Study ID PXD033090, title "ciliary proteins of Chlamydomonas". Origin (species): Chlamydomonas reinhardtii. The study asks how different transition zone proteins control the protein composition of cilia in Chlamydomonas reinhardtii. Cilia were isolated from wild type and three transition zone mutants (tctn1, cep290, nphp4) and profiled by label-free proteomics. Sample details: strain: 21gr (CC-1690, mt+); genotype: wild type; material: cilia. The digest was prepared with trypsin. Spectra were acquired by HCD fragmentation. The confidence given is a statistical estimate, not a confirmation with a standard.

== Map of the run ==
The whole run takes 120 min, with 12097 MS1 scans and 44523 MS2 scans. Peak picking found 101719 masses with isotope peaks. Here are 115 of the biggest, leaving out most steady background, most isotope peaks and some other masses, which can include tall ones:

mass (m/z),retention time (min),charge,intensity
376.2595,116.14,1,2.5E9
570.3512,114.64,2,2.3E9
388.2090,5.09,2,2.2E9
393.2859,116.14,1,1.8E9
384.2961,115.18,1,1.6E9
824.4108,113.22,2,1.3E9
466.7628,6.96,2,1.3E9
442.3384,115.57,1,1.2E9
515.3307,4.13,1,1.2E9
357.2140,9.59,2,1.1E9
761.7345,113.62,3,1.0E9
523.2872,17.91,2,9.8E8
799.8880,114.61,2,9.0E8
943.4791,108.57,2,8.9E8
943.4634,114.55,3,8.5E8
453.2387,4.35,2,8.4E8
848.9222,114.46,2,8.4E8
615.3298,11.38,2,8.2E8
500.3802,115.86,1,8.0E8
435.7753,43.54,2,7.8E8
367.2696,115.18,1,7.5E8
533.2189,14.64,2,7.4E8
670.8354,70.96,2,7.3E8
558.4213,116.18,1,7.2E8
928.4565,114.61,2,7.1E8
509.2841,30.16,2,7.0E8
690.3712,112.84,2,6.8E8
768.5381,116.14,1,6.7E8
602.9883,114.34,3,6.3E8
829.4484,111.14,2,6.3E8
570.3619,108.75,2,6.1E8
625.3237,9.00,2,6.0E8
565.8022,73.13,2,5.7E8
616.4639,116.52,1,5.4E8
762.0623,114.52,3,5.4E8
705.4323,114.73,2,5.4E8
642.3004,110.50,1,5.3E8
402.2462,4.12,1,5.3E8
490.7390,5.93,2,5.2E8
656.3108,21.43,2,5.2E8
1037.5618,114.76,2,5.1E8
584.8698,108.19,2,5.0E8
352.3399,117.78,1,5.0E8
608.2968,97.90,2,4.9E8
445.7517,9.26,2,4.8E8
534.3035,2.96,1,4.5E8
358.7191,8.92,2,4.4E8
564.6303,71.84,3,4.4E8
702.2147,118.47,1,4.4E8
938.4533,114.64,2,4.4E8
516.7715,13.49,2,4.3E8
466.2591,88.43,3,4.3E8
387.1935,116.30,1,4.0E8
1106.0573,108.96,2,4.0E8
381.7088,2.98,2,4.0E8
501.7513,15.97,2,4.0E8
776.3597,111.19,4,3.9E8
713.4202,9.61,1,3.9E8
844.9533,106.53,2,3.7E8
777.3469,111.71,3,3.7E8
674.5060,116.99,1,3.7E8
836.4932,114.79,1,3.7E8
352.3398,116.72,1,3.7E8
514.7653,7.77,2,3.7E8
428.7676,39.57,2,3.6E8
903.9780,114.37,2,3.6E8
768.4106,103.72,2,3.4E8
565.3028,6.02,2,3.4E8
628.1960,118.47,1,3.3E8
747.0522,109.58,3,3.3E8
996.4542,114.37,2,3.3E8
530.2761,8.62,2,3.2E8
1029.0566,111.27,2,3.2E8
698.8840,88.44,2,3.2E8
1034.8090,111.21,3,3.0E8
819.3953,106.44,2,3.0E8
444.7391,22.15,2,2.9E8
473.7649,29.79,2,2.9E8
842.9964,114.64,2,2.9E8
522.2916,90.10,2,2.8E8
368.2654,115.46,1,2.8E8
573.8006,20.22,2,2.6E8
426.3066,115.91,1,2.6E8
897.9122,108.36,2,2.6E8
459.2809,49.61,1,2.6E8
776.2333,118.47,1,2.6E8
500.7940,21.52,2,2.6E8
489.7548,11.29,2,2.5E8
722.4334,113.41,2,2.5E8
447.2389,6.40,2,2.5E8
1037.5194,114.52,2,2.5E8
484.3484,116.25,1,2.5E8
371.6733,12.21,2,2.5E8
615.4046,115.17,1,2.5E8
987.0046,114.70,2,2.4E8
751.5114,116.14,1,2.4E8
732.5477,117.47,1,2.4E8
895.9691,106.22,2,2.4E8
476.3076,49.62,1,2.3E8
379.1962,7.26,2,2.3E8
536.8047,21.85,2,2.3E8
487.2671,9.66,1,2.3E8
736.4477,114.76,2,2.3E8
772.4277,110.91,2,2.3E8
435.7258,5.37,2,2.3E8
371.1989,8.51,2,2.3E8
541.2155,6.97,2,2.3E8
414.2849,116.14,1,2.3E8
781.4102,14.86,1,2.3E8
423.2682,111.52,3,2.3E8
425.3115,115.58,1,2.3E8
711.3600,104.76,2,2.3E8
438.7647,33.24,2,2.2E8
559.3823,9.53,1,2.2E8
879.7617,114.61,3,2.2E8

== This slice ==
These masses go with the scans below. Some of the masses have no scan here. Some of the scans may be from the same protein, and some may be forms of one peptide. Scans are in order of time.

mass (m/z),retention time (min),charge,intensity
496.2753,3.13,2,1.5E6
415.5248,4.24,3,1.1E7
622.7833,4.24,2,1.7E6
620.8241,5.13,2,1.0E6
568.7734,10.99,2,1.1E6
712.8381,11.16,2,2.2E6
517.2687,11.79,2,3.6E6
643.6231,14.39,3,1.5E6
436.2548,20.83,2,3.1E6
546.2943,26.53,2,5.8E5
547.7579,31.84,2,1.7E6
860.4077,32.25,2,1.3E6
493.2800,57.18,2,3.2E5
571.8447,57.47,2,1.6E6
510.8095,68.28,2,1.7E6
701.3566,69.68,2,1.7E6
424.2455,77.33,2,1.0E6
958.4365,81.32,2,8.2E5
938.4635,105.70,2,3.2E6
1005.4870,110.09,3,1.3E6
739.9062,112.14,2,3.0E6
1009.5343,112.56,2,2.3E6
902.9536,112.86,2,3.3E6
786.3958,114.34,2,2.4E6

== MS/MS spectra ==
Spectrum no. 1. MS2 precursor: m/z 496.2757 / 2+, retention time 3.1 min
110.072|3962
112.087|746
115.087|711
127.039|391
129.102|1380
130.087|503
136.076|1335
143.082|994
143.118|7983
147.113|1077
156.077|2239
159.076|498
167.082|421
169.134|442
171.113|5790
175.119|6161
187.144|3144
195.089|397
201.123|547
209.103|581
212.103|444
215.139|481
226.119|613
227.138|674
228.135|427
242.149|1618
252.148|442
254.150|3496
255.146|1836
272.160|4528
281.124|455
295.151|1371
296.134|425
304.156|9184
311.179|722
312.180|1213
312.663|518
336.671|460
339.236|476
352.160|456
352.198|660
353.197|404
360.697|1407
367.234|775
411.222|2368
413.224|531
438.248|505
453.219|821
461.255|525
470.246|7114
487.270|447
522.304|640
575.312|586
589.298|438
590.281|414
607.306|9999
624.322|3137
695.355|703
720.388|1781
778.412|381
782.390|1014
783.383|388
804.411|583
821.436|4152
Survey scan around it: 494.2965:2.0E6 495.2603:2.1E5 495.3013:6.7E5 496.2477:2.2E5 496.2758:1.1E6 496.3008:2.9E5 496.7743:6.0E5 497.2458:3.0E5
Candidate: AVTIHGTHR
Assignment confidence: 0.99
Matched peaks: [(110.072, "H immonium"), (112.087, "R-NH3 immonium"), (143.118, "a2"), (159.076, "int. GT"), (171.113, "b2"), (175.119, "y1"), (187.144, "int. TI-CO"), (195.089, "int. HG"), (201.123, "int. VT"), (215.139, "int. TI"), (254.150, "b3-H2O"), (272.160, "b3"), (295.151, "y2-NH3"), (296.134, "int. HGT"), (304.156, "y5²⁺"), (312.180, "y2"), (352.198, "int. TIH"), (360.697, "y6²⁺"), (367.234, "b4-H2O"), (411.222, "y7²⁺"), (413.224, "y3"), (453.219, "y4-NH3"), (470.246, "y4"), (487.270, "p-H2O²⁺"), (522.304, "b5"), (589.298, "y5-H2O"), (590.281, "y5-NH3"), (607.306, "y5"), (720.388, "y6"), (804.411, "y7-NH3"), (821.436, "y7")]
Likely also present: GGPSAPQSHR, 2+, precursor 497.25. Ions: b3 212.103, y5 624.322, y6 695.355, y7 782.390

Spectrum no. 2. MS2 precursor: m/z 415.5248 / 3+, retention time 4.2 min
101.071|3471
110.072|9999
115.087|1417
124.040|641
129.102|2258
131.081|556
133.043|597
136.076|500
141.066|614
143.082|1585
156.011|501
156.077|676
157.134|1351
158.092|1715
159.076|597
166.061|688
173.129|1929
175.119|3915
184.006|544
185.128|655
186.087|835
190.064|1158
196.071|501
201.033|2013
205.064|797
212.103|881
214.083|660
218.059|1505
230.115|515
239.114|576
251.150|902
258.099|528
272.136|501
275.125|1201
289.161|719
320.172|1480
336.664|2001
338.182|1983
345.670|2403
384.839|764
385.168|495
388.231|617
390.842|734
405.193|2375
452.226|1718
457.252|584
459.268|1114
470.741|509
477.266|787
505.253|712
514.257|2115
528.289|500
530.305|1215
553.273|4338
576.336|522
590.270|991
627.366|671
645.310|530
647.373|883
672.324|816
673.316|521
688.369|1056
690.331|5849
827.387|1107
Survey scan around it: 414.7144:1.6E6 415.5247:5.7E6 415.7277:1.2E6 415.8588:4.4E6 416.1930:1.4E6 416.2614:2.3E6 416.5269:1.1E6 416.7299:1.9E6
Candidate: GC[Carbamidomethyl]SIHHTYNR
Assignment confidence: 0.99
Matched peaks: [(110.072, "H immonium"), (133.043, "C(cam) immonium"), (136.076, "Y immonium"), (158.092, "y1-NH3"), (175.119, "y1"), (190.064, "a2"), (218.059, "b2"), (239.114, "int. HT"), (251.150, "int. IH"), (272.136, "y2-NH3"), (275.125, "int. HH"), (289.161, "y2"), (320.172, "int. SIH-H2O"), (336.664, "y5-H2O²⁺"), (338.182, "int. SIH"), (345.670, "y5²⁺"), (405.193, "y6-H2O²⁺"), (452.226, "y3"), (470.741, "y7²⁺"), (505.253, "y8-H2O²⁺"), (514.257, "y8²⁺"), (553.273, "y4"), (672.324, "y5-H2O"), (690.331, "y5"), (827.387, "y6")]

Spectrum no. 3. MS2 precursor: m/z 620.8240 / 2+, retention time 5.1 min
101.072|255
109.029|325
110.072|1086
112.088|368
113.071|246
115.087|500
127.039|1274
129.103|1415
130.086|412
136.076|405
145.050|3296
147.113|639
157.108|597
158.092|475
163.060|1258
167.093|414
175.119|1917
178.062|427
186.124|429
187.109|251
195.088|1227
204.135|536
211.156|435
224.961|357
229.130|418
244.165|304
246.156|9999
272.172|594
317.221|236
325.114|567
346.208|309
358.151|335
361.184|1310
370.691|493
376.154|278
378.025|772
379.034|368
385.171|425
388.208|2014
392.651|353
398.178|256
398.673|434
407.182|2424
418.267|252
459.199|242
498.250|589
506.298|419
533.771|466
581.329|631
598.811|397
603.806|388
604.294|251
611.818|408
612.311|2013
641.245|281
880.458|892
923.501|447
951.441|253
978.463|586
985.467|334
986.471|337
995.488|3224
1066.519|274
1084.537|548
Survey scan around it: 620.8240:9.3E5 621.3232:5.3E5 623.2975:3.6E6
Candidate: RVTIAHSDDAR
Assignment confidence: 0.98
Matched peaks: [(110.072, "H immonium"), (112.088, "R-NH3 immonium"), (157.108, "y1-H2O"), (158.092, "y1-NH3"), (175.119, "y1"), (229.130, "y2-NH3"), (246.156, "y2"), (361.184, "y3"), (498.250, "b9²⁺"), (533.771, "b10²⁺"), (611.818, "p-H2O²⁺"), (612.311, "p-NH3²⁺"), (880.458, "b8"), (978.463, "b9-NH3"), (985.467, "y9"), (986.471, "y9 iso1"), (995.488, "b9"), (1066.519, "b10"), (1084.537, "y10")]

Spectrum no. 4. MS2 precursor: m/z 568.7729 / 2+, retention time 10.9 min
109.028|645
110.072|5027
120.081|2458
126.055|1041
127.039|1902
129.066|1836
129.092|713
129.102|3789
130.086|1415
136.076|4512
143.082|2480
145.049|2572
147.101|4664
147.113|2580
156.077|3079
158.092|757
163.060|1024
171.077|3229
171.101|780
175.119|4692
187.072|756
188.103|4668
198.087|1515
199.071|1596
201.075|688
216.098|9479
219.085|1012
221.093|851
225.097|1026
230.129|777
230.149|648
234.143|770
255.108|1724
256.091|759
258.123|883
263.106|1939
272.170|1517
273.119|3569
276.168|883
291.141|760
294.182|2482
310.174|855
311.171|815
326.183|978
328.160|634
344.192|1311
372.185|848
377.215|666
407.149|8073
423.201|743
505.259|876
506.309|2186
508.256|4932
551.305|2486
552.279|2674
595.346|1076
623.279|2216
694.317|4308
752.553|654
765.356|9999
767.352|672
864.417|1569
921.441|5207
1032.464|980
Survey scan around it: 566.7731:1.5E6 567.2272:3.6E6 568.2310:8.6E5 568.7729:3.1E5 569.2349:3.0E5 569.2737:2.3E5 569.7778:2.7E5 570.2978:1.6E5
Candidate: NTGVAADTMTR
Assignment confidence: 0.99
Matched peaks: [(143.082, "int. AA"), (158.092, "y1-NH3"), (175.119, "y1"), (187.072, "int. AD"), (188.103, "a2"), (198.087, "b2-H2O"), (199.071, "b2-NH3"), (216.098, "b2"), (255.108, "b3-H2O"), (256.091, "b3-NH3"), (273.119, "b3"), (276.168, "y2"), (344.192, "a4"), (372.185, "b4"), (508.256, "y4"), (623.279, "y5"), (694.317, "y6"), (765.356, "y7"), (864.417, "y8"), (921.441, "y9")]

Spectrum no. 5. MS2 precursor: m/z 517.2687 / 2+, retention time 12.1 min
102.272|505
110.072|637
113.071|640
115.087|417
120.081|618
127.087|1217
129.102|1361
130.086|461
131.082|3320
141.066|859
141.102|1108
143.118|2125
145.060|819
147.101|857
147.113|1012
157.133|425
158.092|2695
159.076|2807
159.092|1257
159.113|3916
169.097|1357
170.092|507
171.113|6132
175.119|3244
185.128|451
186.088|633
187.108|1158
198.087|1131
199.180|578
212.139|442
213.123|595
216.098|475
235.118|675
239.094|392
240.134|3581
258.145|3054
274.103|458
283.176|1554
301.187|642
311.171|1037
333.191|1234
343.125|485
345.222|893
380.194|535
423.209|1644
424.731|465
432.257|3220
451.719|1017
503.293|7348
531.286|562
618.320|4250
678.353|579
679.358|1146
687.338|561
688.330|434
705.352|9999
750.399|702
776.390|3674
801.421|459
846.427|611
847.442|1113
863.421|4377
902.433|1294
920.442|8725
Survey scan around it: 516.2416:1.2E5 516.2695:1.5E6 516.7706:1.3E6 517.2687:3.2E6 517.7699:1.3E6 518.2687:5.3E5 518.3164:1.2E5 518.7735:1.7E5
Candidate: LGSASDASGLR
Assignment confidence: 0.99
Matched peaks: [(131.082, "int. SA-CO"), (141.066, "int. SA-H2O"), (143.118, "a2"), (145.060, "int. GS"), (158.092, "y1-NH3"), (159.076, "int. SA"), (171.113, "b2"), (175.119, "y1"), (198.087, "int. GSA-H2O"), (216.098, "int. GSA"), (240.134, "b3-H2O"), (258.145, "b3"), (274.103, "int. ASD"), (311.171, "b4-H2O"), (345.222, "y3"), (423.209, "y9-H2O²⁺"), (432.257, "y4"), (451.719, "y10-H2O²⁺"), (503.293, "y5"), (618.320, "y6"), (687.338, "y7-H2O"), (688.330, "y7-NH3"), (705.352, "y7"), (776.390, "y8"), (863.421, "y9"), (902.433, "y10-H2O"), (920.442, "y10")]

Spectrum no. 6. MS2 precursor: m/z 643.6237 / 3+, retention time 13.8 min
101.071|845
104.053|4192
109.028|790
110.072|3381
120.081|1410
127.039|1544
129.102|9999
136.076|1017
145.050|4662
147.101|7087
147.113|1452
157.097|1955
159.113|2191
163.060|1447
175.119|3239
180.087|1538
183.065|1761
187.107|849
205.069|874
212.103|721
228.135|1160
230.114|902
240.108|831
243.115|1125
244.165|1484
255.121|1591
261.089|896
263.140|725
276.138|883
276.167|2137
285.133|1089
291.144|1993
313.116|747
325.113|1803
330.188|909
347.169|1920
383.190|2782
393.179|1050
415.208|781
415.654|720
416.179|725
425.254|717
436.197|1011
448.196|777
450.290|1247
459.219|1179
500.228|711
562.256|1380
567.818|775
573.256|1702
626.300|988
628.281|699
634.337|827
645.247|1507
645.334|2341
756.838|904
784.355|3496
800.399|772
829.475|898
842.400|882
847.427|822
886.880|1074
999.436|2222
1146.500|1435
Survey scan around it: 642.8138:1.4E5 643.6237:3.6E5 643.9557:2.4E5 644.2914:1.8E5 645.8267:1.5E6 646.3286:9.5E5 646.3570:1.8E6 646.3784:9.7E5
Candidate: GVMETQHFSQPNHC[Carbamidomethyl]TR
Assignment confidence: 0.99
Matched peaks: [(101.071, "Q immonium"), (104.053, "M immonium"), (110.072, "H immonium"), (120.081, "F immonium"), (129.102, "a2"), (157.097, "b2"), (175.119, "y1"), (276.167, "y2"), (436.197, "y3"), (448.196, "y7-NH3²⁺"), (500.228, "y8²⁺"), (573.256, "y4"), (628.281, "b6-H2O"), (756.838, "y12²⁺"), (784.355, "y6"), (886.880, "y14²⁺"), (999.436, "y8"), (1146.500, "y9")]

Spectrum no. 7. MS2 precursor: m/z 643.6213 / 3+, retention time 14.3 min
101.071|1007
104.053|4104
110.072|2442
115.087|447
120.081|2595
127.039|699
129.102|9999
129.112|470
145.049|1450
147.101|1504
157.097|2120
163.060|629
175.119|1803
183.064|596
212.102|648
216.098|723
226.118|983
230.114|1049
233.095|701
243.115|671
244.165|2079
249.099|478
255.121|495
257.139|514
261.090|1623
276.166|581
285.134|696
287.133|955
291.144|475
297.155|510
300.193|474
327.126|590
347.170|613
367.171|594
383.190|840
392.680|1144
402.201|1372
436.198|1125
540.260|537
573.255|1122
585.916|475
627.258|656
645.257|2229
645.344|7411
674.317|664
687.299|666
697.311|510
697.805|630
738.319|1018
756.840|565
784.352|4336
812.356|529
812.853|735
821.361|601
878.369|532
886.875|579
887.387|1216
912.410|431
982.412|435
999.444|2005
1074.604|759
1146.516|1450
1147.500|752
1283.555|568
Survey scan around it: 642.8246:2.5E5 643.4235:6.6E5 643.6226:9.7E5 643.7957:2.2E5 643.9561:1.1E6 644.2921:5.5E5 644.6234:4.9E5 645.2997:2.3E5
The same precursor as scan 6. The peaks in common include scan 6's y2, y3, y4, y6, y8, y9, y12²⁺ and y14²⁺.
Candidate: GVMETQHFSQPNHC[Carbamidomethyl]TR
Assignment confidence: 0.99
Matched peaks: [(101.071, "Q immonium"), (104.053, "M immonium"), (110.072, "H immonium"), (120.081, "F immonium"), (129.102, "a2"), (129.112, "R immonium"), (157.097, "b2"), (175.119, "y1"), (212.102, "int. PN"), (216.098, "int. SQ"), (226.118, "int. QP"), (230.114, "int. TQ"), (233.095, "int. ME-CO"), (257.139, "int. HF-CO"), (261.090, "int. ME"), (276.166, "y2"), (285.134, "int. HF"), (287.133, "y4²⁺"), (367.171, "int. TQH"), (392.680, "y6²⁺"), (436.198, "y3"), (573.255, "y4"), (687.299, "y5"), (697.311, "y11-H2O²⁺"), (697.805, "y11-NH3²⁺"), (738.319, "b13-H2O²⁺"), (756.840, "y12²⁺"), (784.352, "y6"), (812.356, "y13-H2O²⁺"), (812.853, "y13-NH3²⁺"), (821.361, "y13²⁺"), (878.369, "y14-NH3²⁺"), (886.875, "y14²⁺"), (912.410, "y7"), (982.412, "y8-NH3"), (999.444, "y8"), (1146.516, "y9"), (1283.555, "y10")]

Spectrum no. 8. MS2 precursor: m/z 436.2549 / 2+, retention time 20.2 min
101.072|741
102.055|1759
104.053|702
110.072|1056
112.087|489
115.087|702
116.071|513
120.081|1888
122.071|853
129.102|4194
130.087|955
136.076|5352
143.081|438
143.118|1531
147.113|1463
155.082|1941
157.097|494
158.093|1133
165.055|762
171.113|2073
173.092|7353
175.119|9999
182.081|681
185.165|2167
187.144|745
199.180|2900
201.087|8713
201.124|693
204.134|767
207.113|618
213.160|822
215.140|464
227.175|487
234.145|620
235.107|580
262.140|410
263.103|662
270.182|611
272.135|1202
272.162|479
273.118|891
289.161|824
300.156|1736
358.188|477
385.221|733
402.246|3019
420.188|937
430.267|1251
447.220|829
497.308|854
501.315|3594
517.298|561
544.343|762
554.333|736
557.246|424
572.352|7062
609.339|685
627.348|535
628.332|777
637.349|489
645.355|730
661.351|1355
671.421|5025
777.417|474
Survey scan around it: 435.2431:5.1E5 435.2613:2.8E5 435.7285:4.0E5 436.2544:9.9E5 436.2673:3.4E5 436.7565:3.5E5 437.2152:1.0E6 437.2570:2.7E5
Candidate: AEVAVLNR
Assignment confidence: 0.99
Matched peaks: [(102.055, "E immonium"), (112.087, "R-NH3 immonium"), (143.118, "int. VA-CO"), (158.093, "y1-NH3"), (171.113, "int. VA"), (173.092, "a2"), (175.119, "y1"), (185.165, "int. VL-CO"), (201.087, "b2"), (213.160, "int. VL"), (270.182, "int. VAV"), (272.135, "y2-NH3"), (272.162, "a3"), (289.161, "y2"), (300.156, "b3"), (385.221, "y3-NH3"), (402.246, "y3"), (501.315, "y4"), (572.352, "y5"), (671.421, "y6")]

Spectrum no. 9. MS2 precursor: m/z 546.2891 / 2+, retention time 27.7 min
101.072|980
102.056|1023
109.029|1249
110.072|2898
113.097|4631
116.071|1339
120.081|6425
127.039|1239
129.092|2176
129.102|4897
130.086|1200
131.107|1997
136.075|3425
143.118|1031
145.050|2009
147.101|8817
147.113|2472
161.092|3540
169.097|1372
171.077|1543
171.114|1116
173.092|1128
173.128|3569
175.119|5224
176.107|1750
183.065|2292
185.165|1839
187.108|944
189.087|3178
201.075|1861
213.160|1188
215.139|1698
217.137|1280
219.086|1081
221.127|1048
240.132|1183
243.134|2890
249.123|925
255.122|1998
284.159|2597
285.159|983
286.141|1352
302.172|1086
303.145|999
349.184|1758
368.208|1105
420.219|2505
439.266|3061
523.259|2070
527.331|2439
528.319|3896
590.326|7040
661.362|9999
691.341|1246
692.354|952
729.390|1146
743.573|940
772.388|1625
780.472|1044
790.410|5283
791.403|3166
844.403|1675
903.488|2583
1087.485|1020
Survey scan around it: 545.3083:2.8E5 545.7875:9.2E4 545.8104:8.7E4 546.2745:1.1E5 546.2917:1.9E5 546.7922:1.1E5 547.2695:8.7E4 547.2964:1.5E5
Candidate: TSLEAGLASSR
Assignment confidence: 0.99
Matched peaks: [(102.056, "E immonium"), (161.092, "a2"), (171.077, "b2-H2O"), (175.119, "y1"), (189.087, "b2"), (284.159, "b3-H2O"), (302.172, "b3"), (349.184, "y3"), (420.219, "y4"), (590.326, "y6"), (661.362, "y7"), (772.388, "y8-H2O"), (790.410, "y8"), (903.488, "y9")]

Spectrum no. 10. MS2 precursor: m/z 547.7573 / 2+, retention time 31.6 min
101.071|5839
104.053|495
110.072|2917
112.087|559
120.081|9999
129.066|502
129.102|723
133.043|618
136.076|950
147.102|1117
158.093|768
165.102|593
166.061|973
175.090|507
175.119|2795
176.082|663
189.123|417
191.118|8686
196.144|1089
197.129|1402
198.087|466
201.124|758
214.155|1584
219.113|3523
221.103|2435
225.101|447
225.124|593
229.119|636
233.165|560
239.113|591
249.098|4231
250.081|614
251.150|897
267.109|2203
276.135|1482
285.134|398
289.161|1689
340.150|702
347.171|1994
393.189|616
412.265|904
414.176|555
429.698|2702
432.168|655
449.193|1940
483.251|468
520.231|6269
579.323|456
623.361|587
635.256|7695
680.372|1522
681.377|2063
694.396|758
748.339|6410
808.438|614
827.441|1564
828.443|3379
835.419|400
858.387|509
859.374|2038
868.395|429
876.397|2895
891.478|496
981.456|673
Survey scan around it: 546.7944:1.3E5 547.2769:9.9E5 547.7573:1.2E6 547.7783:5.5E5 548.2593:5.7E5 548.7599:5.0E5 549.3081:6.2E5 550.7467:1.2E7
Candidate: AFQIDAC[Carbamidomethyl]GGR
Assignment confidence: 0.99
Matched peaks: [(101.071, "Q immonium"), (112.087, "R-NH3 immonium"), (120.081, "F immonium"), (133.043, "C(cam) immonium"), (158.093, "y1-NH3"), (175.119, "y1"), (191.118, "a2"), (201.124, "int. ID-CO"), (219.113, "b2"), (229.119, "int. ID"), (276.135, "int. FQ"), (289.161, "y3"), (347.171, "b3"), (429.698, "y8-H2O²⁺"), (432.168, "y4-NH3"), (449.193, "y4"), (520.231, "y5"), (635.256, "y6"), (748.339, "y7"), (858.387, "y8-H2O"), (859.374, "y8-NH3"), (876.397, "y8")]
Likely also present: EHFTQYLR, 2+, precursor 547.27. Ions: b2 267.109, b3 414.176, y4 579.323, y5 680.372, y6 827.441

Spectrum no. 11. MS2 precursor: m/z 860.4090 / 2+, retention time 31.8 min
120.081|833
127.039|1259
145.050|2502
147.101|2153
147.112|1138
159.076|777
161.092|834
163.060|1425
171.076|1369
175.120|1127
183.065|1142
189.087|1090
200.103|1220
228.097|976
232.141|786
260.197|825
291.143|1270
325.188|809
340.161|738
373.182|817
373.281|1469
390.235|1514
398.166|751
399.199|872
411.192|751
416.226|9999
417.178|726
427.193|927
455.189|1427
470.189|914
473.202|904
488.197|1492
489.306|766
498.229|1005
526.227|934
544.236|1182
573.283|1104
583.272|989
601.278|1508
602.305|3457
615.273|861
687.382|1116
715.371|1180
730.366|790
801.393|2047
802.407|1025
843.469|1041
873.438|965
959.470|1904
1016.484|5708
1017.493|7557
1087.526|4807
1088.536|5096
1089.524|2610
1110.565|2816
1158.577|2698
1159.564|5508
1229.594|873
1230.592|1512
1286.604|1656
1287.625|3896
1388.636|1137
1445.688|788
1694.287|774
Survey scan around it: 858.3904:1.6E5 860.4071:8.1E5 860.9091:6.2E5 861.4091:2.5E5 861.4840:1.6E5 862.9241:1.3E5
Candidate: TSSGTGAAAGSAAQWPSGR
Assignment confidence: 0.99
Matched peaks: [(161.092, "a2"), (171.076, "b2-H2O"), (175.120, "y1"), (189.087, "b2"), (200.103, "int. GAA"), (232.141, "y2"), (399.199, "y4-NH3"), (416.226, "y4"), (473.202, "b6-H2O"), (544.236, "b7-H2O"), (602.305, "y5"), (615.273, "b8-H2O"), (730.366, "y6"), (801.393, "y7"), (959.470, "y9"), (1016.484, "y10"), (1087.526, "y11"), (1088.536, "y11 iso1"), (1158.577, "y12"), (1229.594, "y13"), (1286.604, "y14")]

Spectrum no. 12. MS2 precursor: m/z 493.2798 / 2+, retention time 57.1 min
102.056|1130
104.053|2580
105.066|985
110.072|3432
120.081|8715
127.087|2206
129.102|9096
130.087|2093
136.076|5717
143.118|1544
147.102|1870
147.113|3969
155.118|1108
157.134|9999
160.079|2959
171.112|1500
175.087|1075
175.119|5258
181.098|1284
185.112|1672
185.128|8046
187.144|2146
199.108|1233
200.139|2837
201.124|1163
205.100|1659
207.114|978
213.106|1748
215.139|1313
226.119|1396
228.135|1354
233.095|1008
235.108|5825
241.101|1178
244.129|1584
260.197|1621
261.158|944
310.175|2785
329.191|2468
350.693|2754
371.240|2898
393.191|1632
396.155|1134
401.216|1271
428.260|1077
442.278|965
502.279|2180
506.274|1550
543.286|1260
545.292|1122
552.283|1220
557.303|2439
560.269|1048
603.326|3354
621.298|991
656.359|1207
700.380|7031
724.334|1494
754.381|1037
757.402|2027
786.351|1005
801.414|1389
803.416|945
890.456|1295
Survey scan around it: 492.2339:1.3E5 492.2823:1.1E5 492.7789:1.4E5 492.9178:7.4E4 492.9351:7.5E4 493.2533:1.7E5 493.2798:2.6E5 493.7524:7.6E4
Candidate: ALTPTMPVR
Assignment confidence: 0.99
Matched peaks: [(104.053, "M immonium"), (157.134, "a2"), (175.119, "y1"), (185.128, "b2"), (350.693, "y6²⁺"), (371.240, "y3"), (401.216, "y7²⁺"), (502.279, "y4"), (603.326, "y5"), (700.380, "y6")]

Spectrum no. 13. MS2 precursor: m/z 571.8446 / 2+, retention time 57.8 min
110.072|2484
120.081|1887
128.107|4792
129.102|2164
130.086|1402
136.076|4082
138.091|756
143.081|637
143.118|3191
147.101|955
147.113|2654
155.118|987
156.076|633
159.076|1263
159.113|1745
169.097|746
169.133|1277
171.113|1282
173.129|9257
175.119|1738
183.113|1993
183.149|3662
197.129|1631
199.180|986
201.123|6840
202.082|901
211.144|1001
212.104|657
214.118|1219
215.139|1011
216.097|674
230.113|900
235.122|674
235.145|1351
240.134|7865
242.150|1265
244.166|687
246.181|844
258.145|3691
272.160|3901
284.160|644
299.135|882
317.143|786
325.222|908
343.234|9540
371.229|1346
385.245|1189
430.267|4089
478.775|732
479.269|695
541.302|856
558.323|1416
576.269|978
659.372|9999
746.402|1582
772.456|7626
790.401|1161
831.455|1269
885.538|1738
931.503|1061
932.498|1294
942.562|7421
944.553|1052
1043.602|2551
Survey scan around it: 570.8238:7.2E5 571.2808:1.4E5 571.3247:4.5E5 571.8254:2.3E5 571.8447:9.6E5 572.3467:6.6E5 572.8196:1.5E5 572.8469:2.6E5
Candidate: VTGLITQSPVK
Assignment confidence: 0.99
Matched peaks: [(129.102, "y1-H2O"), (130.086, "y1-NH3"), (143.118, "int. GL-CO"), (147.113, "y1"), (159.076, "int. TG"), (169.133, "int. PV-CO"), (171.113, "int. GL"), (173.129, "a2"), (183.113, "b2-H2O"), (197.129, "int. PV"), (201.123, "b2"), (212.104, "int. TQ-H2O"), (215.139, "int. IT"), (216.097, "int. QS"), (230.113, "int. TQ"), (240.134, "b3-H2O"), (246.181, "y2"), (258.145, "b3"), (272.160, "int. TGL"), (284.160, "int. SPV"), (299.135, "int. TQS-H2O"), (317.143, "int. TQS"), (325.222, "y3-H2O"), (343.234, "y3"), (371.229, "b4"), (385.245, "int. TGLI"), (430.267, "y4"), (541.302, "y5-NH3"), (558.323, "y5"), (659.372, "y6"), (772.456, "y7"), (885.538, "y8"), (942.562, "y9"), (1043.602, "y10")]

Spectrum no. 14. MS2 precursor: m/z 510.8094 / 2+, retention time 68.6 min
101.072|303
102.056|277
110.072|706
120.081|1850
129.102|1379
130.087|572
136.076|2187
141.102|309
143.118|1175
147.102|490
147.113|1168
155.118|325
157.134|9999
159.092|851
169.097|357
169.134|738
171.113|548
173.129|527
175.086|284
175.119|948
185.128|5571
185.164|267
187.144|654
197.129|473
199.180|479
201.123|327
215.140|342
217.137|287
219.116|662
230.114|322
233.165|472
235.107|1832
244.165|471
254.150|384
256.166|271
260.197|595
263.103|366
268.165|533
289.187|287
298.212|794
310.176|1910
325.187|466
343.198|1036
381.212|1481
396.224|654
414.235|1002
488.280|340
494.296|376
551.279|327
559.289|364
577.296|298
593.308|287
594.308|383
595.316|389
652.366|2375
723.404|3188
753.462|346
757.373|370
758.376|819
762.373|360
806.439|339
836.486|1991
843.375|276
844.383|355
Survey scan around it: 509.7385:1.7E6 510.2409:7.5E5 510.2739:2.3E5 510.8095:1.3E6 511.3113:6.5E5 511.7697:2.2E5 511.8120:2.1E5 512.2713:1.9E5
Candidate: AIIAGTLAYK
Assignment confidence: 0.99
Matched peaks: [(129.102, "y1-H2O"), (130.087, "y1-NH3"), (136.076, "Y immonium"), (147.113, "y1"), (157.134, "a2"), (185.128, "b2"), (187.144, "int. TL-CO"), (197.129, "int. TL-H2O"), (215.140, "int. TL"), (230.114, "int. AGT"), (235.107, "int. AY"), (298.212, "b3"), (310.176, "y2"), (343.198, "int. IAGT"), (381.212, "y3"), (494.296, "y4"), (652.366, "y6"), (723.404, "y7"), (836.486, "y8")]

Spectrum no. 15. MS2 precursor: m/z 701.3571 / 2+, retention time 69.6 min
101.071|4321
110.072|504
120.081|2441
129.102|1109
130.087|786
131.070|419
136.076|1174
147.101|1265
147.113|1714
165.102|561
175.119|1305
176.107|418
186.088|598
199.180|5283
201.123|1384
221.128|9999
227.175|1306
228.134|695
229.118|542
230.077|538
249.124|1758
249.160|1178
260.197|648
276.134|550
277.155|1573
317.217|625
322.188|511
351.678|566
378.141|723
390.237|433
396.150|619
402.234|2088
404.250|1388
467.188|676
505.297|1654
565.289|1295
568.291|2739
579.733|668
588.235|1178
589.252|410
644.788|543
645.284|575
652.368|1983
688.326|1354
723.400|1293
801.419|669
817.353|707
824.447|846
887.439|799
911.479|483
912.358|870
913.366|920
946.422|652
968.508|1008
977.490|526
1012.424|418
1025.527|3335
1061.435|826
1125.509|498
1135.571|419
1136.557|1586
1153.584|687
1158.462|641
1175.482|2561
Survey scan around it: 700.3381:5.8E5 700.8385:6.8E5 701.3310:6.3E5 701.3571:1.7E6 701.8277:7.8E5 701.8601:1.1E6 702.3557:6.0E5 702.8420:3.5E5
Candidate: TFQGGSTAFTSGLK
Assignment confidence: 0.99
Matched peaks: [(101.071, "Q immonium"), (120.081, "F immonium"), (129.102, "y1-H2O"), (130.087, "y1-NH3"), (147.113, "y1"), (186.088, "int. QG"), (221.128, "a2"), (249.124, "b2"), (260.197, "y2"), (276.134, "int. FQ"), (317.217, "y3"), (404.250, "y4"), (505.297, "y5"), (568.291, "y12-H2O²⁺"), (652.368, "y6"), (723.400, "y7"), (824.447, "y8"), (911.479, "y9"), (968.508, "y10"), (1025.527, "y11"), (1135.571, "y12-H2O"), (1136.557, "y12-NH3"), (1153.584, "y12")]

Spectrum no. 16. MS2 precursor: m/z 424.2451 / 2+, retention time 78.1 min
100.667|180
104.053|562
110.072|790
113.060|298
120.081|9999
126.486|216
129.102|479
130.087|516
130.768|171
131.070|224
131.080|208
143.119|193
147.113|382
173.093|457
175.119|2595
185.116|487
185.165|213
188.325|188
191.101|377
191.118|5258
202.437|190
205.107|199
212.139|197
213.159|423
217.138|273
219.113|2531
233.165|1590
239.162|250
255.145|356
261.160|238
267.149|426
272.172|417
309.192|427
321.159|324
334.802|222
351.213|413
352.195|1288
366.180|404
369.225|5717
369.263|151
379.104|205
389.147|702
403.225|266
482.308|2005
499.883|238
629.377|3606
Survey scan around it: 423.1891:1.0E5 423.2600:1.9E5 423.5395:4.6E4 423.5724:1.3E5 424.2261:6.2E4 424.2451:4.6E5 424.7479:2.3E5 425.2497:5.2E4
Candidate: AFFIPPR
Assignment confidence: 0.99
Matched peaks: [(120.081, "F immonium"), (175.119, "y1"), (191.118, "a2"), (219.113, "b2"), (233.165, "int. FI-CO"), (255.145, "y2-NH3"), (261.160, "int. FI"), (272.172, "y2"), (351.213, "y3-H2O"), (352.195, "y3-NH3"), (366.180, "b3"), (369.225, "y3"), (482.308, "y4"), (629.377, "y5")]

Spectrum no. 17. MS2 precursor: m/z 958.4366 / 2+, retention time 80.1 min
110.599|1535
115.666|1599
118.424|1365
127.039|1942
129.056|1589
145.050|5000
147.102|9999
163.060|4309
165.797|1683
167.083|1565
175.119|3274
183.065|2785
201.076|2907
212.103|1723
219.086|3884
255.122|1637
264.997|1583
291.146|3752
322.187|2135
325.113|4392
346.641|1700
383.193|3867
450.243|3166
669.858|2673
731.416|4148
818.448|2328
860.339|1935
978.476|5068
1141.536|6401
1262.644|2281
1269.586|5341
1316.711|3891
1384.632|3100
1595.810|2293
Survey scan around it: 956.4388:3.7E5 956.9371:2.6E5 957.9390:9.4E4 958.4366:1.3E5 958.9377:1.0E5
Candidate: GTATSNDGAYC[Carbamidomethyl]SPALQFR
Assignment confidence: 0.99
Matched peaks: [(175.119, "y1"), (212.103, "b3-H2O"), (322.187, "y2"), (450.243, "y3"), (731.416, "y6"), (818.448, "y7"), (978.476, "y8"), (1141.536, "y9"), (1269.586, "y11"), (1384.632, "y12")]

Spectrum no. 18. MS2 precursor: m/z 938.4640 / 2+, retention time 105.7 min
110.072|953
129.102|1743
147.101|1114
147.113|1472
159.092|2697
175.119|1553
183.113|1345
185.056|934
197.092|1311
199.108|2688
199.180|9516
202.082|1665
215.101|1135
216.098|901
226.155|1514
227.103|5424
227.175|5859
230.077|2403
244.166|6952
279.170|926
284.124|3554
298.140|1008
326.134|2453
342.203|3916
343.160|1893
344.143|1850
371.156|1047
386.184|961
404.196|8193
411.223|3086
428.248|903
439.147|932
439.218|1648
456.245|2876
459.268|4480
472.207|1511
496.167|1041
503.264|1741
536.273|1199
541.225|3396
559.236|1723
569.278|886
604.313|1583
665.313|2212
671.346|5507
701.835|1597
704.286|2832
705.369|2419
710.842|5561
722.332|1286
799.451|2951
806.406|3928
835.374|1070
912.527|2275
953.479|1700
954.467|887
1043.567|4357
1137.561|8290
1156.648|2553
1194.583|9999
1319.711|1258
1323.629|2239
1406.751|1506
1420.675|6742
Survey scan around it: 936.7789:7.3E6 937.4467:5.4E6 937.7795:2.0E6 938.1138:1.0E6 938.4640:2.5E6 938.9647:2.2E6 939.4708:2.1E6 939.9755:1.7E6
Candidate: LLDNPEGPSFTTTVC[Carbamidomethyl]PK
Assignment confidence: 0.99
Matched peaks: [(129.102, "y1-H2O"), (147.113, "y1"), (199.108, "int. PE-CO"), (199.180, "a2"), (202.082, "int. DN-CO"), (226.155, "y2-H2O"), (227.103, "int. PE"), (227.175, "b2"), (230.077, "int. DN"), (244.166, "y2"), (284.124, "int. PEG"), (342.203, "b3"), (343.160, "int. LDN"), (371.156, "int. EGPS"), (386.184, "y3-H2O"), (404.196, "y3"), (428.248, "a4"), (439.218, "b4-NH3"), (456.245, "b4"), (503.264, "y4"), (536.273, "b5-NH3"), (604.313, "y5"), (665.313, "b6-NH3"), (701.835, "y13-H2O²⁺"), (710.842, "y13²⁺"), (722.332, "b7-NH3"), (806.406, "y7"), (953.479, "y8"), (1137.561, "y10"), (1194.583, "y11"), (1323.629, "y12"), (1420.675, "y13")]

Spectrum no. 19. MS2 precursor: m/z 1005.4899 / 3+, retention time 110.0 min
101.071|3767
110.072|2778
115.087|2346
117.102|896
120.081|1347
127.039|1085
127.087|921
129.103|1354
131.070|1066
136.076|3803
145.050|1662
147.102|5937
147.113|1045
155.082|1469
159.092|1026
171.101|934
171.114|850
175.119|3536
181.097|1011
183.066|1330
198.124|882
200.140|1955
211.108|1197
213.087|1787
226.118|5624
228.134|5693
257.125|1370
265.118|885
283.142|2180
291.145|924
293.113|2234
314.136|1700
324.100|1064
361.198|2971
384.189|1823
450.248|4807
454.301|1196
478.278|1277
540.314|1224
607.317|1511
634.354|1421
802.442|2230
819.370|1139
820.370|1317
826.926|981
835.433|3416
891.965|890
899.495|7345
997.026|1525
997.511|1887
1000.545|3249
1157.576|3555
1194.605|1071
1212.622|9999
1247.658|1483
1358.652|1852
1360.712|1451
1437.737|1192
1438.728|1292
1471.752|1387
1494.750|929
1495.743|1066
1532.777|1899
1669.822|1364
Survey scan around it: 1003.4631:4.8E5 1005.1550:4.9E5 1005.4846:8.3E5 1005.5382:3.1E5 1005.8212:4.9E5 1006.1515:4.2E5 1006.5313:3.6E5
Candidate: VQSSTYDTVYC[Carbamidomethyl]ITGPQPDTPPASATSIR with an M+2 precursor
Assignment confidence: 0.90
Matched peaks: [(101.071, "Q immonium"), (136.076, "Y immonium"), (175.119, "y1"), (200.140, "a2"), (211.108, "b2-NH3"), (228.134, "b2"), (283.142, "int. GPQ"), (314.136, "int. PDT"), (384.189, "b4-H2O"), (450.248, "y9²⁺"), (634.354, "y6"), (802.442, "y8"), (899.495, "y9"), (1000.545, "y10"), (1194.605, "y12-H2O"), (1212.622, "y12"), (1437.737, "y14"), (1438.728, "y14 iso1"), (1494.750, "y15"), (1495.743, "y15 iso1")]

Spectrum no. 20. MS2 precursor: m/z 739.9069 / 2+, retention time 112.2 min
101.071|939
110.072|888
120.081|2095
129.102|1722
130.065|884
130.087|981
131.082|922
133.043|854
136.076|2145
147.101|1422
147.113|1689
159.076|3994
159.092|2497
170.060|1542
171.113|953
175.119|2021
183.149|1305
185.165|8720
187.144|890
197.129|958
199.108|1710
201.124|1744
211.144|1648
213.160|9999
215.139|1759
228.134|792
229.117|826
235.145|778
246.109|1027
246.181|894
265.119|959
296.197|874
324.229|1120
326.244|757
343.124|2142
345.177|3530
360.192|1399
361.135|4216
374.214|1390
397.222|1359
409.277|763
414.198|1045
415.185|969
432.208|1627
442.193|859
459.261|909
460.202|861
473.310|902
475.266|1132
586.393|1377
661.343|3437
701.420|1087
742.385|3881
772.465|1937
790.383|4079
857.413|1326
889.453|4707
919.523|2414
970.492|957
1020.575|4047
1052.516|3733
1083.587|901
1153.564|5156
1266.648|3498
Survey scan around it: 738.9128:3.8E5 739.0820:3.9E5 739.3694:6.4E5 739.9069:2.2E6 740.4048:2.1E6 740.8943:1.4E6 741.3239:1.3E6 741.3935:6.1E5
Candidate: IVITYVEWTGAAR
Assignment confidence: 0.99
Matched peaks: [(136.076, "Y immonium"), (159.092, "W immonium"), (175.119, "y1"), (185.165, "a2"), (187.144, "int. IT-CO"), (197.129, "int. IT-H2O"), (201.124, "int. VE-CO"), (213.160, "b2"), (215.139, "int. IT"), (229.117, "int. VE"), (265.119, "int. TY"), (326.244, "b3"), (374.214, "y4"), (409.277, "b4-H2O"), (475.266, "y5"), (661.343, "y6"), (790.383, "y7"), (889.453, "y8"), (1052.516, "y9"), (1153.564, "y10"), (1266.648, "y11")]
Likely also present: TGSDVTFADLNLVK, 2+, precursor 740.39. Ions: y1 147.113, b2 159.076, b3 246.109, y2 246.181, b4 361.135, b5 460.202, y4 473.310, y5 586.393, y6 701.420, y8 919.523, y9 1020.575

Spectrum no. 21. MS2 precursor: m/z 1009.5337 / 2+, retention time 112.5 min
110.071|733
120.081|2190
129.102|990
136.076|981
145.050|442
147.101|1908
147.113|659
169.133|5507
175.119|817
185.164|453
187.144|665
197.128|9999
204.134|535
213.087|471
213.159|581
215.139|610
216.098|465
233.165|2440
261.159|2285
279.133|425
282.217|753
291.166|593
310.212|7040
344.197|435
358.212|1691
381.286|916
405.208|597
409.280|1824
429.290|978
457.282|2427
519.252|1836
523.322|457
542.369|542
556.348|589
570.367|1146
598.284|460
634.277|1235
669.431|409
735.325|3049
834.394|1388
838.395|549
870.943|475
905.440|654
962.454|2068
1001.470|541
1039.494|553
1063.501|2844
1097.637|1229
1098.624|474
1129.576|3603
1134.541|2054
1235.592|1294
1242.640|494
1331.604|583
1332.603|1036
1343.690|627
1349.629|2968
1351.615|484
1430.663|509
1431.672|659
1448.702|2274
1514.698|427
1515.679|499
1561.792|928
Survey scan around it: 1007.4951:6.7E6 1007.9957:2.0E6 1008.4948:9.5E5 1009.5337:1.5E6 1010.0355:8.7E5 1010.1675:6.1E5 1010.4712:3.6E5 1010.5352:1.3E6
Candidate: FLPVIVNTATGAVTDNNSGK
Assignment confidence: 0.99
Matched peaks: [(120.081, "F immonium"), (129.102, "y1-H2O"), (147.113, "y1"), (169.133, "int. PV-CO"), (185.164, "int. VI-CO"), (197.128, "int. PV"), (204.134, "y2"), (213.159, "int. VI"), (216.098, "int. NT"), (233.165, "a2"), (261.159, "b2"), (291.166, "y3"), (310.212, "int. LPV"), (358.212, "b3"), (405.208, "y4"), (409.280, "int. PVIV"), (457.282, "b4"), (519.252, "y5"), (523.322, "int. PVIVN"), (542.369, "a5"), (570.367, "b5"), (634.277, "y6"), (669.431, "b6"), (735.325, "y7"), (834.394, "y8"), (870.943, "y18-NH3²⁺"), (905.440, "y9"), (962.454, "y10"), (1063.501, "y11"), (1134.541, "y12"), (1235.592, "y13"), (1331.604, "y14-H2O"), (1332.603, "y14-NH3"), (1349.629, "y14"), (1431.672, "y15-NH3"), (1448.702, "y15"), (1561.792, "y16")]

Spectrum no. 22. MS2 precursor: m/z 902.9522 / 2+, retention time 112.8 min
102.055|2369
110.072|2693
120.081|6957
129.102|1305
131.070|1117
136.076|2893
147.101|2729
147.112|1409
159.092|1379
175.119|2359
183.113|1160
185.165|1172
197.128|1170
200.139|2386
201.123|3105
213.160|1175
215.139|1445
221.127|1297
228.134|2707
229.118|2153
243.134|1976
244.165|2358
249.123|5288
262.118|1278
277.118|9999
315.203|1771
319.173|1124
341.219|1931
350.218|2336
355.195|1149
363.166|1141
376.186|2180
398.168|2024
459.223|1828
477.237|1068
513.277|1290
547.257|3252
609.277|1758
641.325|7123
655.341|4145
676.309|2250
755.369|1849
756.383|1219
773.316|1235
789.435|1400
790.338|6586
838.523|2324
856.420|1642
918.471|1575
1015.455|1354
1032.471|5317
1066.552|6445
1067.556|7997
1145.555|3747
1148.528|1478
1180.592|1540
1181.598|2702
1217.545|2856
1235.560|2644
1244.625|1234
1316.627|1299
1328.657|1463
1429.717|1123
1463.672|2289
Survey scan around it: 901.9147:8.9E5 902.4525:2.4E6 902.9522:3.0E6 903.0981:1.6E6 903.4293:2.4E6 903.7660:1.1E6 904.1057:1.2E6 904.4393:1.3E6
Candidate: FEVTFNPLTNPGDQPK with an M+1 precursor
Assignment confidence: 0.90
Also possible: FEVTFN[Deamidated]PLTNPGDQPK, probability 0.05
Matched peaks (best match): [(102.055, "E immonium"), (120.081, "F immonium"), (129.102, "y1-H2O"), (147.112, "y1"), (244.165, "y2"), (249.123, "a2"), (277.118, "b2"), (355.195, "y3-NH3"), (363.166, "int. TFN"), (376.186, "b3"), (398.168, "int. PGDQ"), (459.223, "b4-H2O"), (477.237, "b4"), (641.325, "y6"), (755.369, "y7"), (856.420, "y8"), (1066.552, "y10"), (1067.556, "y10 iso1"), (1145.555, "b10-H2O"), (1180.592, "y11"), (1181.598, "y11 iso1")]

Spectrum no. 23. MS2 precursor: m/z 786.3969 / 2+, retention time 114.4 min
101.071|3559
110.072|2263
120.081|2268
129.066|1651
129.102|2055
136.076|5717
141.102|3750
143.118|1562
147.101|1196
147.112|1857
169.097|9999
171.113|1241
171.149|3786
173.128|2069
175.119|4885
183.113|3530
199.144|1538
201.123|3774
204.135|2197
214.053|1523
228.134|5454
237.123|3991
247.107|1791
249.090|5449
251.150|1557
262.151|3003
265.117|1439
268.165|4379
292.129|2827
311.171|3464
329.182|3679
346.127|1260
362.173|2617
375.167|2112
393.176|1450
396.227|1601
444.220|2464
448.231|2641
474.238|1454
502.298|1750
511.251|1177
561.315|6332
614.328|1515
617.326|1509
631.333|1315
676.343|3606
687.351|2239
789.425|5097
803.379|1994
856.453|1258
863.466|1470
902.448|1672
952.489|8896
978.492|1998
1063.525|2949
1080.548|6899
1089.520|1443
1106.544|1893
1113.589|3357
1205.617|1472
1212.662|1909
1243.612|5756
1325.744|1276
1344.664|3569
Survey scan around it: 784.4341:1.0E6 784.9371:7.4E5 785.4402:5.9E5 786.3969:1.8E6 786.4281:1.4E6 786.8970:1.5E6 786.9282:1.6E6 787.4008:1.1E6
Candidate: GAVTYQYIDLWSR
Assignment confidence: 0.99
Matched peaks: [(101.071, "a2"), (129.066, "b2"), (136.076, "Y immonium"), (143.118, "int. AV-CO"), (171.113, "int. AV"), (173.128, "int. VT-CO"), (175.119, "y1"), (183.113, "int. VT-H2O"), (201.123, "int. VT"), (228.134, "b3"), (237.123, "int. TY-CO"), (247.107, "int. TY-H2O"), (262.151, "y2"), (265.117, "int. TY"), (292.129, "int. YQ"), (311.171, "b4-H2O"), (329.182, "b4"), (375.167, "int. TYQ-H2O"), (393.176, "int. TYQ"), (448.231, "y3"), (474.238, "b5-H2O"), (561.315, "y4"), (676.343, "y5"), (789.425, "y6"), (952.489, "y7"), (1063.525, "y8-NH3"), (1080.548, "y8"), (1106.544, "b10-H2O"), (1243.612, "y9"), (1344.664, "y10")]

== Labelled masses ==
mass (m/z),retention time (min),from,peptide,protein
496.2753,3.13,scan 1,AVTIHGTHR,Fibrocystin-L (A0A2K3DKH4)
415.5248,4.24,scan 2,GC[Carbamidomethyl]SIHHTYNR,Fibrocystin-L (A0A2K3DKH4)
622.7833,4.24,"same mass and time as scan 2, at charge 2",GC[Carbamidomethyl]SIHHTYNR,Fibrocystin-L (A0A2K3DKH4)
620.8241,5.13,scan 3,RVTIAHSDDAR,Fibrocystin-L (A0A2K3DKH4)
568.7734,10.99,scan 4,NTGVAADTMTR,PAS domain-containing protein (A0A2K3E4J2)
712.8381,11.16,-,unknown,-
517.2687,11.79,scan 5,LGSASDASGLR,Fibrocystin-L (A0A2K3DKH4)
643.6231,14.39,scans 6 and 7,GVMETQHFSQPNHC[Carbamidomethyl]TR,Fibrocystin-L (A0A2K3DKH4)
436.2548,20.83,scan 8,AEVAVLNR,Fibrocystin-L (A0A2K3DKH4)
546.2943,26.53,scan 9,TSLEAGLASSR,PAS domain-containing protein (A0A2K3E4J2)
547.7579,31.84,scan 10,AFQIDAC[Carbamidomethyl]GGR,Fibrocystin-L (A0A2K3DKH4)
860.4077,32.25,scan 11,TSSGTGAAAGSAAQWPSGR,Fibrocystin-L (A0A2K3DKH4)
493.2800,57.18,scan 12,ALTPTMPVR,Fibrocystin-L (A0A2K3DKH4)
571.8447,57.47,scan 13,VTGLITQSPVK,Fibrocystin-L (A0A2K3DKH4)
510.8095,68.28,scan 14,AIIAGTLAYK,Fibrocystin-L (A0A2K3DKH4)
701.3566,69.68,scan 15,TFQGGSTAFTSGLK,Fibrocystin-L (A0A2K3DKH4)
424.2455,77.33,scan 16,AFFIPPR,Fibrocystin-L (A0A2K3DKH4)
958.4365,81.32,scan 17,GTATSNDGAYC[Carbamidomethyl]SPALQFR,Fibrocystin-L (A0A2K3DKH4)
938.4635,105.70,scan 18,LLDNPEGPSFTTTVC[Carbamidomethyl]PK,Fibrocystin-L (A0A2K3DKH4)
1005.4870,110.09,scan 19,VQSSTYDTVYC[Carbamidomethyl]ITGPQPDTPPASATSIR with an M+2 precursor,Fibrocystin-L (A0A2K3DKH4)
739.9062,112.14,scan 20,IVITYVEWTGAAR,Fibrocystin-L (A0A2K3DKH4)
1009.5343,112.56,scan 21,FLPVIVNTATGAVTDNNSGK,Fibrocystin-L (A0A2K3DKH4)
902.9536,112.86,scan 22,FEVTFNPLTNPGDQPK with an M+1 precursor,Fibrocystin-L (A0A2K3DKH4)
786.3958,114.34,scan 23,GAVTYQYIDLWSR,Fibrocystin-L (A0A2K3DKH4)

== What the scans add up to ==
- Scans 1, 2, 3, 5, 6, 7, 8, 10, 11, 12, 13, 14, 15, 16, 17, 18, 19, 20, 21, 22 and 23: 20 peptides of Fibrocystin-L (CHLRE_07g340450v5, A0A2K3DKH4). These scans cover residues 300-327, 374-389, 392-398, 524-534, 825-851, 1639-1651, 1868-1876, 1976-2005, 2304-2316, 2519-2526, 2595-2623, 2691-2707, 2834-2852, 2854-2864, 2903-2916 and 2985-3002 of its 4952 residues.
- Scans 4 and 9: 2 peptides of PAS domain-containing protein (CHLRE_02g142166v5, A0A2K3E4J2). These scans cover residues 1590-1600 and 3104-3114 of its 3198 residues.